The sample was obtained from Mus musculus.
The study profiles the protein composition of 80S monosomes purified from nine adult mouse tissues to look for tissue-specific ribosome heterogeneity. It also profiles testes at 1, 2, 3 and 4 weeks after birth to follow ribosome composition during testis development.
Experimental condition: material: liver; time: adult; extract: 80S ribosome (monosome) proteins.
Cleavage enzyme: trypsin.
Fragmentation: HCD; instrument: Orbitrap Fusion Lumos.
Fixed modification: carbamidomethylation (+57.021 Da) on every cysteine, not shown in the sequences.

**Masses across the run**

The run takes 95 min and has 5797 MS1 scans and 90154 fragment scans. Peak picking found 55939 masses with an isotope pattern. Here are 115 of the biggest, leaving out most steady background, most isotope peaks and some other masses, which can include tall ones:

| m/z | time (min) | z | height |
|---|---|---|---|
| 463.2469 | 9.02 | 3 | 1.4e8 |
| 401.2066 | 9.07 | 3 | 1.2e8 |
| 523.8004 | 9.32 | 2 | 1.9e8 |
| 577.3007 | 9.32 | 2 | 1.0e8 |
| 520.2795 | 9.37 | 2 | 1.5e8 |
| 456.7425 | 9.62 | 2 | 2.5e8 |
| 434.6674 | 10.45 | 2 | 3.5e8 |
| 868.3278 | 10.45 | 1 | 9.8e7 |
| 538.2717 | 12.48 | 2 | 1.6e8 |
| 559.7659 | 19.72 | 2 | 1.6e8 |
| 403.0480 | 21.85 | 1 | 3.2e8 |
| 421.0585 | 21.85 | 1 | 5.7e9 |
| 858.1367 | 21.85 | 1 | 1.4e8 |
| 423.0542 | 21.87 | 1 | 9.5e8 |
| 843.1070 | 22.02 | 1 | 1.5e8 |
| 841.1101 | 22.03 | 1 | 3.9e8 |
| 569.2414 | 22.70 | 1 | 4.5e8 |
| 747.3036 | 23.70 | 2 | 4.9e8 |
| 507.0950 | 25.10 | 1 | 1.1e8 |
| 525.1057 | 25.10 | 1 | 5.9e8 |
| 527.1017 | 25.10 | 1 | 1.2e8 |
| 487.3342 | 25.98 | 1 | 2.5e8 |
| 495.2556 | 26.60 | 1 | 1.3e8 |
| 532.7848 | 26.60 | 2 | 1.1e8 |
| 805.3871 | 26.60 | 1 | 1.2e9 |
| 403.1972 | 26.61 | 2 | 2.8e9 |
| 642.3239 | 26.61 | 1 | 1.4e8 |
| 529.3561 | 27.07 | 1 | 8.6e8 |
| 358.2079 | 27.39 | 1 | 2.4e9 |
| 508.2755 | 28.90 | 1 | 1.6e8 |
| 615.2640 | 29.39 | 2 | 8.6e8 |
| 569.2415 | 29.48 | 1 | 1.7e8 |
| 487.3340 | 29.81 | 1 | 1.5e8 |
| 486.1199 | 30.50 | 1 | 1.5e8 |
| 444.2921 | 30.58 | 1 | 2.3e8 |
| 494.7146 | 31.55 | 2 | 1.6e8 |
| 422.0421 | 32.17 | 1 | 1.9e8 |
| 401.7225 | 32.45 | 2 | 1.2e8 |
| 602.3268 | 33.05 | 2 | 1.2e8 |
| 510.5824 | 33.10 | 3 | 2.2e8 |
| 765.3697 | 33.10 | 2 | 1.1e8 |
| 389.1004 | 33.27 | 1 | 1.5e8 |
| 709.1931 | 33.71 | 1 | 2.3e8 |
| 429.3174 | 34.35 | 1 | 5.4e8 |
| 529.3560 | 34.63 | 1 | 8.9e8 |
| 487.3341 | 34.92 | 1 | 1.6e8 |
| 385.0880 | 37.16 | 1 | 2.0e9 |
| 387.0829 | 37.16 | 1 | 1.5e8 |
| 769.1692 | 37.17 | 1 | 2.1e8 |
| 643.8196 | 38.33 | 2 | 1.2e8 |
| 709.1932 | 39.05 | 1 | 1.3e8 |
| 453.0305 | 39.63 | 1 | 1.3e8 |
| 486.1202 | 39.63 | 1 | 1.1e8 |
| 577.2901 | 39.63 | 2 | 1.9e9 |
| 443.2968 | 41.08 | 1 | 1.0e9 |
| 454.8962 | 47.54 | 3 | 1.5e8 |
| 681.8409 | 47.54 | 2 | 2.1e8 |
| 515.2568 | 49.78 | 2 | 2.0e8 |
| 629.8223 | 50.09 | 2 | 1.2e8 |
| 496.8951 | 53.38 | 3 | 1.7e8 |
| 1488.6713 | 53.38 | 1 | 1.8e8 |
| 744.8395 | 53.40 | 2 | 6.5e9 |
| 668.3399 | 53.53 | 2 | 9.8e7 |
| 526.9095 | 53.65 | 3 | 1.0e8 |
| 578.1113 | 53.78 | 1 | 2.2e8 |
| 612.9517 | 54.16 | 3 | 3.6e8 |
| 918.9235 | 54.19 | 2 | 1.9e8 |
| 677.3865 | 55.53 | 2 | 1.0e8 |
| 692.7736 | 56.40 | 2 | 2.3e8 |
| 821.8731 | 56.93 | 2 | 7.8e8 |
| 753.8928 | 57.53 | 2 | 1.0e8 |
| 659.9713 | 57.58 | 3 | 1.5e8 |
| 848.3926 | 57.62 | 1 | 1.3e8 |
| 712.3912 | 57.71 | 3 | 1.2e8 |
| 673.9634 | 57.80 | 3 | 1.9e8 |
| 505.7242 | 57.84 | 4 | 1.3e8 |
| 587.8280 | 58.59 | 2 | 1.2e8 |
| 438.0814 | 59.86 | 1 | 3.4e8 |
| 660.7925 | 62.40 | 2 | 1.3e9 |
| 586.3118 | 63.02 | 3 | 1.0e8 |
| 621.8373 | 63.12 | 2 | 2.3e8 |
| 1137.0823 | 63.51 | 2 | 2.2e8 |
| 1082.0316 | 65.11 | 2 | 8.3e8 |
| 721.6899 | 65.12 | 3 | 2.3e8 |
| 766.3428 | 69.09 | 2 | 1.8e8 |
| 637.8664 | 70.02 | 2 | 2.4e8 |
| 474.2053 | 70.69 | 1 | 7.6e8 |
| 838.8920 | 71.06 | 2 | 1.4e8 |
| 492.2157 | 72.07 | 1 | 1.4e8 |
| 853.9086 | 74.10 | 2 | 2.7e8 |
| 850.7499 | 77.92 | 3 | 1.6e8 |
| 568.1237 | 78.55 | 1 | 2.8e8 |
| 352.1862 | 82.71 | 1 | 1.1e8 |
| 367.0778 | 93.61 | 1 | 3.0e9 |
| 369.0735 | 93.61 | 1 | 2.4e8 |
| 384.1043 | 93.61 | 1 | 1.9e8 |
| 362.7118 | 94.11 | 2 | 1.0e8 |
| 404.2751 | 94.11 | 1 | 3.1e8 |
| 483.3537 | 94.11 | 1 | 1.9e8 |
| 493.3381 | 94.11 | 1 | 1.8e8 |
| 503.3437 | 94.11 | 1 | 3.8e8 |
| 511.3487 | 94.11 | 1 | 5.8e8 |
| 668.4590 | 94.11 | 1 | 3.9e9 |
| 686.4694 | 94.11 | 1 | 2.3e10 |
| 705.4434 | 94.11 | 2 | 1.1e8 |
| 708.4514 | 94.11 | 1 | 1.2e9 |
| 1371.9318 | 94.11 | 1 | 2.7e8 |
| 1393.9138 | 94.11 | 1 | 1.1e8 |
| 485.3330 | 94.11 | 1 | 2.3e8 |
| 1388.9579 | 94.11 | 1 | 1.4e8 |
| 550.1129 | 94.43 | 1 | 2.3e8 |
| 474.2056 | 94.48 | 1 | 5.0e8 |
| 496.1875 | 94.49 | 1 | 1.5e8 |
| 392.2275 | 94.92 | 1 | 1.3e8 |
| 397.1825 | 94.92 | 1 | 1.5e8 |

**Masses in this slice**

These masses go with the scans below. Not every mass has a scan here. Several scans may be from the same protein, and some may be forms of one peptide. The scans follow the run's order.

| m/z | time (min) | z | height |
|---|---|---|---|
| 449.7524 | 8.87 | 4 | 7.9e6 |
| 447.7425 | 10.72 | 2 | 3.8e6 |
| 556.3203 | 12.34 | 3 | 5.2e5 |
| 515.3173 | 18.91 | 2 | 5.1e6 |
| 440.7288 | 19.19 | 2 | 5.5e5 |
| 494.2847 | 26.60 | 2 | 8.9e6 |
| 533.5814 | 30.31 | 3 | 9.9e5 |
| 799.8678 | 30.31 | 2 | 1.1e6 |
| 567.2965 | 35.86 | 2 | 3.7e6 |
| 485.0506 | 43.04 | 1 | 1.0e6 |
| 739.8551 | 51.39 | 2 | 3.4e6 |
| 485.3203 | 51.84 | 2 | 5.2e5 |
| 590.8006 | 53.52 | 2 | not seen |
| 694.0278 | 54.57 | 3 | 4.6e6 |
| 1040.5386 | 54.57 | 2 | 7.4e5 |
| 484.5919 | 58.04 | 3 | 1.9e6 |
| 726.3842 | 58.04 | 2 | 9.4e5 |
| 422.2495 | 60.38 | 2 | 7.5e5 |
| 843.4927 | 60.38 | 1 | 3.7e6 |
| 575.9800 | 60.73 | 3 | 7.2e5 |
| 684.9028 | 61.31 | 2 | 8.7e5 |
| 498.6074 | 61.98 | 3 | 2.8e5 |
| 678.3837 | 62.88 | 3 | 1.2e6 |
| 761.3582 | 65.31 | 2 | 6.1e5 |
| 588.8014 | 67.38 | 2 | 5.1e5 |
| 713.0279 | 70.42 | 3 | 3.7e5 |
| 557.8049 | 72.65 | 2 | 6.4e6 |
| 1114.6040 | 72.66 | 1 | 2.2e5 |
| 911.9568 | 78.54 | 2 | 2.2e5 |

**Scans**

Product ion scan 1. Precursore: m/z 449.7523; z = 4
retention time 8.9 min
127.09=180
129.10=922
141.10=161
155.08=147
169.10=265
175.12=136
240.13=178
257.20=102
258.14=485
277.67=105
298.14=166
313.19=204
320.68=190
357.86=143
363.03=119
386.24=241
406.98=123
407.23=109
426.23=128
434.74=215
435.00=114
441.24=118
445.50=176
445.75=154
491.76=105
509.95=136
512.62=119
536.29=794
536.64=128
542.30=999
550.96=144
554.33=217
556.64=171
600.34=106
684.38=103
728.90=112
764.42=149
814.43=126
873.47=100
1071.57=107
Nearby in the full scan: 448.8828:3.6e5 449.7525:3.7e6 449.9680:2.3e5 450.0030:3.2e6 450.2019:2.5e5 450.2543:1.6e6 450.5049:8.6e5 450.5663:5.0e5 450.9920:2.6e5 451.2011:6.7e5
Possible identities:
#1 KPAEKK[+43.0058]PTTEEKKPAA (confidence 0.20)
#2 KPAEK[+43.0058]KPTTEEKKPAA (confidence 0.05)
#3 K[+43.0058]PAEKKPTTEEKKPAA (confidence 0.05)
#4 anything else (confidence 0.70)
Protein: Large ribosomal subunit protein uL4 (Rpl4, Q9D8E6), if the peptide is right
Peak annotations for the first candidate: y3-H2O 240.13 | y3 258.14 | b5^2 277.67 | PAE internal 298.14 | y6-H2O^2 313.19 | y10^3 357.86 | y4 386.24 | b4 426.23 | parent-NH3^4 445.50 | parent-NH3^4 iso1 445.75 | y10^2 536.29 | b5 554.33 | y15^3 556.64 | y8 873.47 | y10 1071.57

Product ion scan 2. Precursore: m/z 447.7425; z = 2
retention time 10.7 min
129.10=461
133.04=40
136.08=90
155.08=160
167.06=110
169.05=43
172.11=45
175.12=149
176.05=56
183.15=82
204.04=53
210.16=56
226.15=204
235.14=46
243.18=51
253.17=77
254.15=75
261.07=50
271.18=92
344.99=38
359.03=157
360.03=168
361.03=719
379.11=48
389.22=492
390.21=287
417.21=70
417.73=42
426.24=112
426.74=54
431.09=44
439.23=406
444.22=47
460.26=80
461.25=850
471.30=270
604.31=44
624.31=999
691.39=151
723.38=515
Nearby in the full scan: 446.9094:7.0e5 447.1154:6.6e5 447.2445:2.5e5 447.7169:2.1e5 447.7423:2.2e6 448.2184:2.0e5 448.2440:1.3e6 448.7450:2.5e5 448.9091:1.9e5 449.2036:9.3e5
Possible identities:
#1 [+43.0058]-KVYASQR (confidence 0.85)
#2 anything else (confidence 0.15)
Protein: Large ribosomal subunit protein uL4 (Rpl4, Q9D8E6)
Peak annotations: immonium Y 136.08 | b1 172.11 | y1 175.12 | a2 243.18 | b2-H2O 253.17 | b2-NH3 254.15 | b2 271.18 | y3 390.21 | b3-NH3 417.21 | parent-NH3^2 439.23 | y4-NH3 444.22 | y4 461.25 | y5 624.31 | y6 723.38

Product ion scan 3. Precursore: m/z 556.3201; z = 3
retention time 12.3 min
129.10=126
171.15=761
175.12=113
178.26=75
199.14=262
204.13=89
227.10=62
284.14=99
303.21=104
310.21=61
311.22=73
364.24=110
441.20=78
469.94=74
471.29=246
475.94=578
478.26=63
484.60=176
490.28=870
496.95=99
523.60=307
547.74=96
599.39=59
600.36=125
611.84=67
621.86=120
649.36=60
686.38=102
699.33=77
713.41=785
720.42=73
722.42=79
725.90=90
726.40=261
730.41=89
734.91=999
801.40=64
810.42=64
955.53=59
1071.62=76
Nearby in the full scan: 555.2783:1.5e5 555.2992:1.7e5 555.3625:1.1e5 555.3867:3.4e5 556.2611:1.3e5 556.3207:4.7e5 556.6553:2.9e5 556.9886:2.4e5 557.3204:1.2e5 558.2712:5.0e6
Possible identities:
#1 VVPEK[+43.0058]GTADKKPAVGK (confidence 0.80)
#2 anything else (confidence 0.20)
Protein: Large ribosomal subunit protein uL4 (Rpl4, Q9D8E6), if the peptide is right
Peak annotations: y1-H2O 129.10 | a2 171.15 | b2 199.14 | y2 204.13 | PE internal 227.10 | y7^2 364.24 | y5 471.29 | y14^3 490.28 | y6 599.39 | y12^2 621.86 | y13^2 686.38 | y14-H2O^2 725.90 | y14-NH3^2 726.40 | y14^2 734.91 | y11 1071.62

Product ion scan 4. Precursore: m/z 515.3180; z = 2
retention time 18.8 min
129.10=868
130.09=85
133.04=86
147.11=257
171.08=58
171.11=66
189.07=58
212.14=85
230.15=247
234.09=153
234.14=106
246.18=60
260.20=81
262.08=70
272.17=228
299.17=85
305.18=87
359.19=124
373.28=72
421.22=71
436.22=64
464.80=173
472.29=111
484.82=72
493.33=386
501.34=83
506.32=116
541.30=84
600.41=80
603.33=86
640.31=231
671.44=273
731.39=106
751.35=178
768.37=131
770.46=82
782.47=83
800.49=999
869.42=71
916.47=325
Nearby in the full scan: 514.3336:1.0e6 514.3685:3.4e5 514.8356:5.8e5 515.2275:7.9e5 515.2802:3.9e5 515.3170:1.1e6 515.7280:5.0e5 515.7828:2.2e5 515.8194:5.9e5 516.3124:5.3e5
Possible identities:
#1 TKEAVQLLK (confidence 0.99)
Protein: Large ribosomal subunit protein uL4 (Rpl4, Q9D8E6)
Peak annotations: y1-H2O 129.10 | y1-NH3 130.09 | y1 147.11 | AV internal 171.11 | b2-H2O 212.14 | b2 230.15 | y2 260.20 | AVQ internal 299.17 | b3 359.19 | y3 373.28 | y8^2 464.80 | y4 501.34 | parent-H2O^2 506.32 | y5 600.41 | y6 671.44 | y7-H2O 782.47 | y7 800.49
Likely co-fragmented peptide: CTQGFMASK [z=2] - y2 234.14 | b2 262.08 | y3 305.18 | y4 436.22 | y6 640.31 | y7 768.37 | y8 869.42

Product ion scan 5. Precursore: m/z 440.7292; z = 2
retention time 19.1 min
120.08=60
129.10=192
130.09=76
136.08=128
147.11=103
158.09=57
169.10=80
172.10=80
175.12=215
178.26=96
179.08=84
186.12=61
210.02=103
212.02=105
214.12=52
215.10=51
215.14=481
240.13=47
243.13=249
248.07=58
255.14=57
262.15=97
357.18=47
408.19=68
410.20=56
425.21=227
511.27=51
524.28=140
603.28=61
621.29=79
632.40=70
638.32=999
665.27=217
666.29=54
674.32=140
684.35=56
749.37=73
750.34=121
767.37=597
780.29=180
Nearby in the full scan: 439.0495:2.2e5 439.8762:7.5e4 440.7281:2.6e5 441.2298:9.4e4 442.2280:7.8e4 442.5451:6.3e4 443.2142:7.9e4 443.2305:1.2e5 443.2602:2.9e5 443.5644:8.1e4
Possible identities:
#1 IENVYSR (confidence 0.99)
Protein: Long-chain-fatty-acid--CoA ligase 5 (Acsl5, Q8JZR0)
Peak annotations: immonium Y 136.08 | y1-NH3 158.09 | y1 175.12 | NV-CO internal 186.12 | NV internal 214.12 | a2 215.14 | b2 243.13 | y2 262.15 | b3 357.18 | y3-NH3 408.19 | y3 425.21 | y4 524.28 | y5-NH3 621.29 | y5 638.32 | y6-NH3 750.34 | y6 767.37

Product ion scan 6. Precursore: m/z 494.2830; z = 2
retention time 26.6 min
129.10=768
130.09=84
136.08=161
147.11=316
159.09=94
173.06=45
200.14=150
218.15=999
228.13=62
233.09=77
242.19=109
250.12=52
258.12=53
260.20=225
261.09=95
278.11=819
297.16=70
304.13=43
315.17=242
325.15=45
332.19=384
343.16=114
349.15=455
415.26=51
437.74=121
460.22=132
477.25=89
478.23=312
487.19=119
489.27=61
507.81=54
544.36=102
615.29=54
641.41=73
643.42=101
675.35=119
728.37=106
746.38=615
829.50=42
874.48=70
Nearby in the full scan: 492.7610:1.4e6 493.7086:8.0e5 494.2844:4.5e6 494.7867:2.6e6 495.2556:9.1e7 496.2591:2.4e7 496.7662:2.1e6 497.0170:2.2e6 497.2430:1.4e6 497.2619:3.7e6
Possible identities:
#1 LKAWNDIK (confidence 0.99)
Protein: Large ribosomal subunit protein uL4 (Rpl4, Q9D8E6)
Peak annotations: y1-H2O 129.10 | y1-NH3 130.09 | y1 147.11 | immonium W 159.09 | b2 242.19 | y2 260.20 | NDI internal 343.16 | y7^2 437.74 | AWND internal 487.19 | y4 489.27 | y5 675.35 | b6 728.37 | y6 746.38 | y7 874.48

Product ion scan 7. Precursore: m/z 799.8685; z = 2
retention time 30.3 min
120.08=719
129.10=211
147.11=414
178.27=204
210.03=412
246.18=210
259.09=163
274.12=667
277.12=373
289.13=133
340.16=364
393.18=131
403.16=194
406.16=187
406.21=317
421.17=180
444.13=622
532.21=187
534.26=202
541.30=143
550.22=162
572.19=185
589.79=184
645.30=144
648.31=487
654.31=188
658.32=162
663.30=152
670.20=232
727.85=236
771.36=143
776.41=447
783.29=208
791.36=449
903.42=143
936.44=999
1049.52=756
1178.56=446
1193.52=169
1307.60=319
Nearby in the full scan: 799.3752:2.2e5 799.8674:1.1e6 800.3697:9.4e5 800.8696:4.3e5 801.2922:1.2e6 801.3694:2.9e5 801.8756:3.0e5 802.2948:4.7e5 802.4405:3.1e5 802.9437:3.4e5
Possible identities:
#1 GSFEELCKNQCVK (confidence 0.99)
Protein: Long-chain-fatty-acid--CoA ligase 5 (Acsl5, Q8JZR0)
Peak annotations: immonium F 120.08 | y1-H2O 129.10 | y1 147.11 | y2 246.18 | EE internal 259.09 | b3-H2O 274.12 | FE internal 277.12 | CK internal 289.13 | a4 393.18 | b4-H2O 403.16 | FEE internal 406.16 | y3 406.21 | b4 421.17 | b5-H2O 532.21 | y4 534.26 | b5 550.22 | y9^2 589.79 | y10-H2O^2 645.30 | y5 648.31 | y10^2 654.31 | b6 663.30 | y11^2 727.85 | y12^2 771.36 | y6 776.41 | parent-NH3^2 791.36 | y7 936.44 | y8 1049.52 | y9 1178.56 | b10 1193.52 | y10 1307.60

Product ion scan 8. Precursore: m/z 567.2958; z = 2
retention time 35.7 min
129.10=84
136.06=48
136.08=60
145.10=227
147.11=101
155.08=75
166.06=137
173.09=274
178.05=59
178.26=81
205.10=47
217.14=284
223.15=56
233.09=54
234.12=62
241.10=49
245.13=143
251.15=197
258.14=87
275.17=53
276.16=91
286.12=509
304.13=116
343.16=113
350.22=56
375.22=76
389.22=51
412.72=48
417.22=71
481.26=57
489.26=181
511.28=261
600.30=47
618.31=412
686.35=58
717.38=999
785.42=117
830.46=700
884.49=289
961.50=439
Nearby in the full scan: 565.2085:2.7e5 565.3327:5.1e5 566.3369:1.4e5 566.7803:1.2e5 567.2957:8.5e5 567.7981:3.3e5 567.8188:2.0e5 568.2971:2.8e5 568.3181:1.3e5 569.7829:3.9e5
Possible identities:
#1 ATMLVENVEK (confidence 0.99)
Protein: Long-chain-fatty-acid--CoA ligase 5 (Acsl5, Q8JZR0)
Peak annotations: y1-H2O 129.10 | a2 145.10 | y1 147.11 | b2-H2O 155.08 | b2 173.09 | TM-CO internal 205.10 | ML-CO internal 217.14 | TM internal 233.09 | ML internal 245.13 | y2-H2O 258.14 | y2 276.16 | b3-H2O 286.12 | b3 304.13 | VEN internal 343.16 | y3 375.22 | a4 389.22 | b4 417.22 | y8^2 481.26 | y4 489.26 | y5-H2O 600.30 | y5 618.31 | y6 717.38 | y7 830.46 | y8 961.50

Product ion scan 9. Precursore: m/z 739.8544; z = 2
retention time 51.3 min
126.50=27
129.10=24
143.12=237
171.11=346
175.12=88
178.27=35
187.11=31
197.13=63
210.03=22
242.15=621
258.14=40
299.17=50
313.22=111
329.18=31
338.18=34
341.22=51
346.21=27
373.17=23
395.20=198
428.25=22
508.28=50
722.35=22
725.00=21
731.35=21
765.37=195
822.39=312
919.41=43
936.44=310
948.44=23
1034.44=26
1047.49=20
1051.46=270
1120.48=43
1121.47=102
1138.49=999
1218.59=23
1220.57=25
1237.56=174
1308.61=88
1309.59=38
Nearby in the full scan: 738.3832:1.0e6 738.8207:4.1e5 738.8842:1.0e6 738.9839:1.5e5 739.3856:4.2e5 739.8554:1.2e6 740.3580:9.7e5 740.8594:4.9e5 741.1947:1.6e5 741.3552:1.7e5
Possible identities:
#1 GLAVSDNGPCLGYR (confidence 0.99)
Protein: Long-chain-fatty-acid--CoA ligase 5 (Acsl5, Q8JZR0)
Peak annotations: a2 143.12 | b2 171.11 | y1 175.12 | VS internal 187.11 | b3 242.15 | AVS internal 258.14 | a4 313.22 | y2 338.18 | b4 341.22 | AVSD internal 373.17 | y3 395.20 | b5 428.25 | y4 508.28 | parent-NH3^2 731.35 | y6 765.37 | y7 822.39 | y8-NH3 919.41 | y8 936.44 | y9-NH3 1034.44 | y9 1051.46 | y10-H2O 1120.48 | y10-NH3 1121.47 | y10 1138.49 | y11 1237.56

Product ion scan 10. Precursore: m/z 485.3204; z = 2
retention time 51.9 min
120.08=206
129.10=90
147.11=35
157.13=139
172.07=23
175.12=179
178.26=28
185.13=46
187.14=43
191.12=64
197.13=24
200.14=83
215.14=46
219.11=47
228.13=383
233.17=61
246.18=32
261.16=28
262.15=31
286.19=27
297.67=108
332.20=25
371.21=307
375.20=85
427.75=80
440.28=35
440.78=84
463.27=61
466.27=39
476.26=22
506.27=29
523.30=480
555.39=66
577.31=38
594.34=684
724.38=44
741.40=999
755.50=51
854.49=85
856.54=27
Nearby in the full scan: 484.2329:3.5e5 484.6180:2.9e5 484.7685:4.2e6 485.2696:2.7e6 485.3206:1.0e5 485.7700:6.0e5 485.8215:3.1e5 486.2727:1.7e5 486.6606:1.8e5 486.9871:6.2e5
Possible identities:
#1 LTSLPIVVK (confidence 0.90)
Protein: 2-Hydroxyacid oxidase 1 (Hao1, Q9WU19)
Peak annotations: y1-H2O 129.10 | y1 147.11 | a2 187.14 | b2-H2O 197.13 | b2 215.14 | y2 246.18 | y5 555.39 | y7 755.50 | y8 856.54

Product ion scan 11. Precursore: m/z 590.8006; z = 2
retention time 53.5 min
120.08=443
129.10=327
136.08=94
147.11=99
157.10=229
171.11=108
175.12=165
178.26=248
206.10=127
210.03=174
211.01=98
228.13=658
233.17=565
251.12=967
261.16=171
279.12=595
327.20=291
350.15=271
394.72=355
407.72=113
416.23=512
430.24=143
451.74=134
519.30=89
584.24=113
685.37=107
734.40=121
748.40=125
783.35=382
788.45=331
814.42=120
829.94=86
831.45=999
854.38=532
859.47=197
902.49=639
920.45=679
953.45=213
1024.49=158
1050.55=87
Possible identities:
#1 MFAPTK[+43.0058]TWR (confidence 0.85)
#2 anything else (confidence 0.15)
Protein: Large ribosomal subunit protein uL4 (Rpl4, Q9D8E6)
Peak annotations: immonium F 120.08 | y1 175.12 | a2 251.12 | b2 279.12 | b3 350.15 | y6-NH3^2 407.72 | y6^2 416.23 | y7^2 451.74 | y5 734.40 | y6-NH3 814.42 | y6 831.45 | y7 902.49

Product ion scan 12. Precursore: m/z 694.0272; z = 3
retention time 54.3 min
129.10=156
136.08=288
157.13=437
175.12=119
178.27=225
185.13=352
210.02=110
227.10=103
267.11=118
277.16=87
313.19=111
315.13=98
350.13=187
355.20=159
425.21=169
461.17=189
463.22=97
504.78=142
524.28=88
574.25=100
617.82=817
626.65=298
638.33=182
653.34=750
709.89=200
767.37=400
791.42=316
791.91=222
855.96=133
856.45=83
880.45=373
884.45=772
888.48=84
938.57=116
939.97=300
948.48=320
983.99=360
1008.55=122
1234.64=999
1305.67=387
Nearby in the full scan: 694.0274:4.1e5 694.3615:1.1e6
Against scan 5, the neutral mass is about 1199.62 Da heavier. Shared peaks include scan 5's y1, y3, y4, y5 and y6.
Possible identities:
#1 LAQGEYIAPEKIENVYSR (confidence 0.99)
Protein: Long-chain-fatty-acid--CoA ligase 5 (Acsl5, Q8JZR0)
Peak annotations: immonium Y 136.08 | a2 157.13 | y1 175.12 | b2 185.13 | PE internal 227.10 | YI internal 277.16 | b3 313.19 | QGE internal 315.13 | GEY internal 350.13 | PEK internal 355.20 | y3 425.21 | GEYI internal 463.22 | y8^2 504.78 | y4 524.28 | y10^2 617.82 | y5 638.33 | y11^2 653.34 | y12^2 709.89 | y6 767.37 | y13^2 791.42 | y7 880.45 | y15^2 884.45 | y16-NH3^2 939.97 | y16^2 948.48 | y17^2 983.99 | y8 1008.55 | y10 1234.64 | y11 1305.67

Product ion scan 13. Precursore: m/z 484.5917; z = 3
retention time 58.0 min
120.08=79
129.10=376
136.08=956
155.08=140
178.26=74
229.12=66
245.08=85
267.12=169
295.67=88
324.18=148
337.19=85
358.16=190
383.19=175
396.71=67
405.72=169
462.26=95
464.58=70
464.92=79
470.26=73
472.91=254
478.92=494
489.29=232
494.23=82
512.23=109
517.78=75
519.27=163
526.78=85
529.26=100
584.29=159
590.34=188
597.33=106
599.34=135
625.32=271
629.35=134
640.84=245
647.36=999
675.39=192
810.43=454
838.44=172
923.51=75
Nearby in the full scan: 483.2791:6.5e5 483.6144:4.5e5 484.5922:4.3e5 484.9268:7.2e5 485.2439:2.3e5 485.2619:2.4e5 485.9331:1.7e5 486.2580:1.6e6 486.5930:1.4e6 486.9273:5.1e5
Possible identities:
#1 [+43.0058]-KLDELYGTWRK (confidence 0.85)
#2 anything else (confidence 0.15)
Protein: Large ribosomal subunit protein uL4 (Rpl4, Q9D8E6)
Peak annotations: y1-H2O 129.10 | immonium Y 136.08 | LD internal 229.12 | DE internal 245.08 | y4^2 295.67 | y5^2 324.18 | LDE internal 358.16 | b3-NH3 383.19 | y6-H2O^2 396.71 | y6^2 405.72 | y7^2 462.26 | parent-NH3^3 478.92 | y3 489.29 | b4-NH3 512.23 | y8-H2O^2 517.78 | y8^2 526.78 | b4 529.26 | y9^2 584.29 | y4 590.34 | b5-NH3 625.32 | y5-H2O 629.35 | y10^2 640.84 | y5 647.36 | y6 810.43 | y7 923.51

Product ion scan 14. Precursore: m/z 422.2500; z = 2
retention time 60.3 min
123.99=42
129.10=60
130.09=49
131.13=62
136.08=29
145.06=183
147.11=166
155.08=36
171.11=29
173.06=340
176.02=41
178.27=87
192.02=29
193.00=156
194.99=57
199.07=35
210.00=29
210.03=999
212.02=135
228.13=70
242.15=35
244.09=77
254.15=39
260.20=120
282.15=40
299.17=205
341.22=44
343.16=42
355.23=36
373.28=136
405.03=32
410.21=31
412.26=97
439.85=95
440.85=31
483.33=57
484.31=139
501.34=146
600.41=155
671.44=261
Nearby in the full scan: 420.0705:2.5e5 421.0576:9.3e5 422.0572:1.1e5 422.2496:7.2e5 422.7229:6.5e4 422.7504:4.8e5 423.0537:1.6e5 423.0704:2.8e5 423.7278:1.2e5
Relative to scan 4, this peptide measures about 186.14 Da lighter. The peaks in common include scan 4's y1, y2, y3, y4, y5 and y6. Shifted by that mass: scan 4's b3 to 173.06 (b1 here).
Possible identities:
#1 [+43.0058]-EAVQLLK (confidence 0.90)
Protein: Large ribosomal subunit protein uL4 (Rpl4, Q9D8E6)
Peak annotations: y1-H2O 129.10 | y1-NH3 130.09 | a1 145.06 | y1 147.11 | AV internal 171.11 | b1 173.06 | VQ internal 228.13 | QL internal 242.15 | b2 244.09 | y2 260.20 | AVQ internal 299.17 | VQL internal 341.22 | b3 343.16 | QLL internal 355.23 | y3 373.28 | AVQL internal 412.26 | y4-H2O 483.33 | y4-NH3 484.31 | y4 501.34 | y5 600.41 | y6 671.44

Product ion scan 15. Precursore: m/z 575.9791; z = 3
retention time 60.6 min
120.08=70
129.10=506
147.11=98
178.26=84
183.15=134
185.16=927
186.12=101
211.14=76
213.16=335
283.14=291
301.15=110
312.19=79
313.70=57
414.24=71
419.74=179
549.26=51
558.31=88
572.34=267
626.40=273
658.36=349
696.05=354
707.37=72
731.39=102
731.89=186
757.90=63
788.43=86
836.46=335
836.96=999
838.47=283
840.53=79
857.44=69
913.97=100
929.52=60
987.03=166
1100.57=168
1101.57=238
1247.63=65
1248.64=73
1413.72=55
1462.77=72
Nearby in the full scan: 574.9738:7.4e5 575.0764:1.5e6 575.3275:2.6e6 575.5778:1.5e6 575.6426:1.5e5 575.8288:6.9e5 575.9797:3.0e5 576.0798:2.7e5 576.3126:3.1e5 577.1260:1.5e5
Possible identities:
#1 GGSSEIAFHTIPLIQR (confidence 0.60)
#2 anything else (confidence 0.40)
Protein: All-trans-retinol 13,14-reductase (Retsat, Q64FW2), if the peptide is right
Peak annotations: immonium F 120.08 | y5^2 313.70 | y5 626.40 | y7 840.53

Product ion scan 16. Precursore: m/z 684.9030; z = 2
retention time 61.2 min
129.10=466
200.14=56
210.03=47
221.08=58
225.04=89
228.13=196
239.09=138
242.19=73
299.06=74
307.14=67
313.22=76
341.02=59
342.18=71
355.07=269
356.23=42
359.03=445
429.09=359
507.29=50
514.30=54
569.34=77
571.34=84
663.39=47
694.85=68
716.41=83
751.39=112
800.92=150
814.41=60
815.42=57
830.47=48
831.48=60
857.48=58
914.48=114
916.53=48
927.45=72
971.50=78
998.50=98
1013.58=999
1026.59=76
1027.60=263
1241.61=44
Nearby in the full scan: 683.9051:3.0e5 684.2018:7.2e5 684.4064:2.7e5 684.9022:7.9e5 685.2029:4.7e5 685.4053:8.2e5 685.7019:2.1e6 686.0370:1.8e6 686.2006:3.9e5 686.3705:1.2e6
Possible identities:
#1 [+43.0058]-ALKPTVFPTVPR (confidence 0.30)
#2 anything else (confidence 0.70)
Protein: Long-chain-fatty-acid--CoA ligase 5 (Acsl5, Q8JZR0), if the peptide is right
Peak annotations: a2 200.14 | b2 228.13 | b3 356.23 | y9^2 507.29 | y5 569.34 | y10^2 571.34 | y6 716.41 | y8 916.53 | y9 1013.58

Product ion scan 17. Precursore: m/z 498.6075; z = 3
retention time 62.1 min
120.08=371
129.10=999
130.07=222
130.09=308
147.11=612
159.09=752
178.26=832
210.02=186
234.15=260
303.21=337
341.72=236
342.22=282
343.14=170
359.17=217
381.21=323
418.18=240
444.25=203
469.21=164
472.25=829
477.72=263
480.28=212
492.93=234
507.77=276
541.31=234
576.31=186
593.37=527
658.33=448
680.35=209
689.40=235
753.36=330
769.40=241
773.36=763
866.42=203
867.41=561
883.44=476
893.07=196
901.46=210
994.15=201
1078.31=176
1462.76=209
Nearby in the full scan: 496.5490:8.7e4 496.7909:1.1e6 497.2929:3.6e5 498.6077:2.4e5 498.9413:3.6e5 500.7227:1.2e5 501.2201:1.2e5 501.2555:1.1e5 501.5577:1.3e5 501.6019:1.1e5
Possible identities:
#1 RDSLWDKLVFSK (confidence 0.99)
Protein: Long-chain-fatty-acid--CoA ligase 5 (Acsl5, Q8JZR0)
Peak annotations: immonium F 120.08 | y1-H2O 129.10 | y1-NH3 130.09 | y1 147.11 | immonium W 159.09 | y2 234.15 | b3 359.17 | y3 381.21 | a4 444.25 | b4 472.25 | y4 480.28 | parent-NH3^3 492.93 | b8^2 507.77 | y5 593.37 | b5 658.33 | b6 773.36 | b7-H2O 883.44 | b7 901.46

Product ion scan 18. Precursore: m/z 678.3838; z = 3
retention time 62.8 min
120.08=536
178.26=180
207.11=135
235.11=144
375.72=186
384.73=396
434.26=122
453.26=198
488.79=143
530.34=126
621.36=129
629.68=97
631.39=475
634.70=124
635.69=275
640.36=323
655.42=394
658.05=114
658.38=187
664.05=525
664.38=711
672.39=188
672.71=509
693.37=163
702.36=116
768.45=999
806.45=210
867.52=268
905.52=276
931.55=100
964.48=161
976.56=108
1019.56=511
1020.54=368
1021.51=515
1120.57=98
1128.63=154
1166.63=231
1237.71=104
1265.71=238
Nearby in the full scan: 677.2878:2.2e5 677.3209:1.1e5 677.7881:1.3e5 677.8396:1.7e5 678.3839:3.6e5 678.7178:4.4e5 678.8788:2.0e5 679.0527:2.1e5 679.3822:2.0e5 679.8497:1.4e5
Possible identities:
#1 [+43.0058]-APIRPDIVNFVHTNLRK (confidence 0.50)
#2 anything else (confidence 0.50)
Protein: Large ribosomal subunit protein uL4 (Rpl4, Q9D8E6), if the peptide is right
Peak annotations: immonium F 120.08 | y6-H2O^2 375.72 | y6^2 384.73 | y7^2 434.26 | b8^2 453.26 | y4 530.34 | y5 631.39 | parent-H2O^3 672.39 | parent-NH3^3 672.71 | b6 693.37 | y6 768.45 | b7 806.45 | y7 867.52 | b8 905.52 | b9 1019.56 | y9 1128.63 | b10 1166.63 | a11 1237.71 | b11 1265.71

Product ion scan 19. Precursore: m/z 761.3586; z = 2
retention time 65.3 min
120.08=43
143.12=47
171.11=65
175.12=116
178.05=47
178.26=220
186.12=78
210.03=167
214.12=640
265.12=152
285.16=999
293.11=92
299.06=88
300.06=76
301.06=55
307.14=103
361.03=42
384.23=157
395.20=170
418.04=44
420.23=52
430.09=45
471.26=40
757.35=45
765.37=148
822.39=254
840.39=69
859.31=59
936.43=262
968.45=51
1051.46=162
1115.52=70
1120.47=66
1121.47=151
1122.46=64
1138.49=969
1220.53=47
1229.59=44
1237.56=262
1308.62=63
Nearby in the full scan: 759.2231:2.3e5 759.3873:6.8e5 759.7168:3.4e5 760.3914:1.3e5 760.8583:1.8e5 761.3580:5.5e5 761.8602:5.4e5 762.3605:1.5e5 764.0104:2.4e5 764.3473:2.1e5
Against scan 9, this peptide measures about 43.01 Da heavier. Recurring here: that scan's y1, y3, y6, y7, y8, y9, y10 and y11. Shifted by that mass: scan 9's b2 to 214.12, b3 to 285.16, b4 to 384.23, b5 to 471.26.
Possible identities:
#1 [+43.0058]-GLAVSDNGPCLGYR (confidence 0.85)
#2 anything else (confidence 0.15)
Protein: Long-chain-fatty-acid--CoA ligase 5 (Acsl5, Q8JZR0)
Peak annotations: AV-CO internal 143.12 | AV internal 171.11 | y1 175.12 | a2 186.12 | b2 214.12 | b3 285.16 | b4 384.23 | y3 395.20 | b5 471.26 | b8 757.35 | y6 765.37 | y7 822.39 | y8 936.43 | y9 1051.46 | y10-NH3 1121.47 | y10 1138.49 | y11-NH3 1220.53 | y11 1237.56

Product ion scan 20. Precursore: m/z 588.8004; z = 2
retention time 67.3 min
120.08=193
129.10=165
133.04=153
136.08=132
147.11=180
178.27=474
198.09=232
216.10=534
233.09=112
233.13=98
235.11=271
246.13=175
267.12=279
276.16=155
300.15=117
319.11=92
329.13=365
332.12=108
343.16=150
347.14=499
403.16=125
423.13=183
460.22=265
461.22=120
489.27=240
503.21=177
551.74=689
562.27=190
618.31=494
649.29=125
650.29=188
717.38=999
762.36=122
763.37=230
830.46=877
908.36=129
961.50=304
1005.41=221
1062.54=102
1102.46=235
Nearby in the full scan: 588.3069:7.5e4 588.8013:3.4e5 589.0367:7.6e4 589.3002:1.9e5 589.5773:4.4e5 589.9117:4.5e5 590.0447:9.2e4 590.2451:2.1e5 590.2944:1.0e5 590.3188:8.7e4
Relative to scan 8, the neutral mass is about 43.01 Da heavier. The peaks in common include scan 8's y1, y2, y4, y5, y6, y7 and y8. Shifted by that mass: that scan's b2 to 216.10, b3 to 347.14, b4 to 460.22.
Possible identities:
#1 [+43.0058]-ATMLVENVEK (confidence 0.85)
#2 anything else (confidence 0.15)
Protein: Long-chain-fatty-acid--CoA ligase 5 (Acsl5, Q8JZR0)
Peak annotations: y1-H2O 129.10 | y1 147.11 | b2-H2O 198.09 | b2 216.10 | TM internal 233.09 | y2 276.16 | b3-H2O 329.13 | VEN internal 343.16 | b3 347.14 | b4 460.22 | y4 489.27 | y5 618.31 | y6 717.38 | y7 830.46 | y8 961.50

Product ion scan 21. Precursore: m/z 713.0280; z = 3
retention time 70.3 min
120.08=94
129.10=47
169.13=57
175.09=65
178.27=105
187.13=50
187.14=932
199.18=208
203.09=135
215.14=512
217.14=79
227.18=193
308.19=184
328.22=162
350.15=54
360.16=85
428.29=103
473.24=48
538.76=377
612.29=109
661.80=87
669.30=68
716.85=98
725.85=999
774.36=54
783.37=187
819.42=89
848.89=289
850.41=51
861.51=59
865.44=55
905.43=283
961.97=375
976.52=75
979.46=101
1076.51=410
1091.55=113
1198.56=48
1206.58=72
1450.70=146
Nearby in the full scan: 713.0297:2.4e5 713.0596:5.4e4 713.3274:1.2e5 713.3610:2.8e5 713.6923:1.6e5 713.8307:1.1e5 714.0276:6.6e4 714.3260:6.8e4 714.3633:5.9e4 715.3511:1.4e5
Possible identities:
#1 TIILMDPFDDDLMKRGEK (confidence 0.99)
Protein: Long-chain-fatty-acid--CoA ligase 5 (Acsl5, Q8JZR0)
Peak annotations: immonium F 120.08 | y1-H2O 129.10 | a2 187.14 | II-CO internal 199.18 | b2 215.14 | II internal 227.18 | b3 328.22 | LMD internal 360.16 | ILMD internal 473.24 | y12-H2O^2 716.85 | y12^2 725.85 | y13-H2O^2 774.36 | y13^2 783.37 | y14^2 848.89 | y7 861.51 | y15^2 905.43 | y16^2 961.97 | y8 976.52 | y9 1091.55 | y10 1206.58 | y12 1450.70
Likely co-fragmented peptide: MAFPCFDEPALK [z=2] - b2 203.09 | b3 350.15 | y4 428.29 | y7 819.42 | y8 979.46 | y9 1076.51

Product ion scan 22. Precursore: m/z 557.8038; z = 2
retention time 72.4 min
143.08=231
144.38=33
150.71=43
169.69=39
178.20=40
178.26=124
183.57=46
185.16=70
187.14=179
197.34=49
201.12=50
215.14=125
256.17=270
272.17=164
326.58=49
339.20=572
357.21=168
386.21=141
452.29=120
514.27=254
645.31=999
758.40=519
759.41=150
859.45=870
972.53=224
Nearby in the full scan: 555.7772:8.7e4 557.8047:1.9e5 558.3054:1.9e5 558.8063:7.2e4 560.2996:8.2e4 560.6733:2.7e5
Possible identities:
#1 [+43.0058]-VITIMQNPR (confidence 0.90)
Protein: Small ribosomal subunit protein uS13 (Rps18, P62270)
Peak annotations: b1 143.08 | IT-CO internal 187.14 | IT internal 215.14 | b2 256.17 | y2 272.17 | b3-H2O 339.20 | b3 357.21 | y3 386.21 | b4-H2O 452.29 | y4 514.27 | y5 645.31 | y6 758.40 | y7 859.45 | y8 972.53

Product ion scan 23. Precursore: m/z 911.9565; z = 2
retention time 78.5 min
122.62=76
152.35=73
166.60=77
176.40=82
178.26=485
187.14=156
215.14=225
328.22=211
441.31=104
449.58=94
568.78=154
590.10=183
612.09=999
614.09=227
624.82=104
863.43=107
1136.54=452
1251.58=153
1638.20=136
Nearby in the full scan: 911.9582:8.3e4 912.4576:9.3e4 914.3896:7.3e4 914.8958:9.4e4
Relative to scan 21, the neutral mass is about 314.16 Da lighter. Recurring here: scan 21's b2 and b3. Moved by the same mass, divided by the ion's charge: that scan's y12 to 1136.54 (y9 here), y12^2 to 568.78 (y9^2 here).
Possible identities:
#1 TIILMDPFDDDLMKR (confidence 0.90)
Protein: Long-chain-fatty-acid--CoA ligase 5 (Acsl5, Q8JZR0)
Peak annotations: a2 187.14 | b2 215.14 | b3 328.22 | b4 441.31 | y9^2 568.78 | y9 1136.54 | y10 1251.58

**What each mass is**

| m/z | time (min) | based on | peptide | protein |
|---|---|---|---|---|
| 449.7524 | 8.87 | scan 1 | KPAEKK[+43.0058]PTTEEKKPAA (only a guess) | Rpl4, if the peptide is right |
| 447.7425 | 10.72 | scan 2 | [+43.0058]-KVYASQR | Rpl4 |
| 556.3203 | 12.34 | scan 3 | VVPEK[+43.0058]GTADKKPAVGK (uncertain) | Rpl4, if the peptide is right |
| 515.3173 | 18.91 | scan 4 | TKEAVQLLK | Rpl4 |
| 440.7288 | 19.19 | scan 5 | IENVYSR | Acsl5 |
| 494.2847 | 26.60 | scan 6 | LKAWNDIK | Rpl4 |
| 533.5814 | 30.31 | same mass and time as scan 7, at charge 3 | GSFEELCKNQCVK | Acsl5 |
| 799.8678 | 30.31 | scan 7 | GSFEELCKNQCVK | Acsl5 |
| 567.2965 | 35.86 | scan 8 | ATMLVENVEK | Acsl5 |
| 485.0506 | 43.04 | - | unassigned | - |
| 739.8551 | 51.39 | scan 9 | GLAVSDNGPCLGYR | Acsl5 |
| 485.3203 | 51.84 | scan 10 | LTSLPIVVK | Hao1 |
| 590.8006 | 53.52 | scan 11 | MFAPTK[+43.0058]TWR | Rpl4 |
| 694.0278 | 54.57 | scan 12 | LAQGEYIAPEKIENVYSR | Acsl5 |
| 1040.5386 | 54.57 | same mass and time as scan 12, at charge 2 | LAQGEYIAPEKIENVYSR | Acsl5 |
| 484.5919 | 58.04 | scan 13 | [+43.0058]-KLDELYGTWRK | Rpl4 |
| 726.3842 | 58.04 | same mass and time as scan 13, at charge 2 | [+43.0058]-KLDELYGTWRK | Rpl4 |
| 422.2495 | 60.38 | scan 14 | [+43.0058]-EAVQLLK | Rpl4 |
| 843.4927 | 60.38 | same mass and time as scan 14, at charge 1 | [+43.0058]-EAVQLLK | Rpl4 |
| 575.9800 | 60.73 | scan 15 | GGSSEIAFHTIPLIQR (uncertain) | Retsat, if the peptide is right |
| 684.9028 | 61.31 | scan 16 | [+43.0058]-ALKPTVFPTVPR (only a guess) | Acsl5, if the peptide is right |
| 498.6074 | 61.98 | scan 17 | RDSLWDKLVFSK | Acsl5 |
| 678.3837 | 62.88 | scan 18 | [+43.0058]-APIRPDIVNFVHTNLRK (uncertain) | Rpl4, if the peptide is right |
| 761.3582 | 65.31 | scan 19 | [+43.0058]-GLAVSDNGPCLGYR | Acsl5 |
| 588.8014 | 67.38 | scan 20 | [+43.0058]-ATMLVENVEK | Acsl5 |
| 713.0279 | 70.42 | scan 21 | TIILMDPFDDDLMKRGEK | Acsl5 |
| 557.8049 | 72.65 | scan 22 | [+43.0058]-VITIMQNPR | Rps18 |
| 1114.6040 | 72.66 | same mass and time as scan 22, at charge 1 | [+43.0058]-VITIMQNPR | Rps18 |
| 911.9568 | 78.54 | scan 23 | TIILMDPFDDDLMKR | Acsl5 |

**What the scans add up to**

- Scans 2, 4, 6, 11, 13 and 14: 6 peptides of Large ribosomal subunit protein uL4 (Rpl4, Q9D8E6). These scans cover residues 101-109, 164-172, 174-188 and 259-269 of its 419 residues. Scans 1, 3 and 18 may belong here too.
- Scans 5, 7, 8, 9, 12, 17, 19, 20, 21 and 23: 8 peptides of Long-chain-fatty-acid--CoA ligase 5 (Acsl5, Q8JZR0). These scans cover residues 84-97, 191-200, 208-225, 393-404, 547-564 and 604-616 of its 683 residues. Scan 16 may belong here too.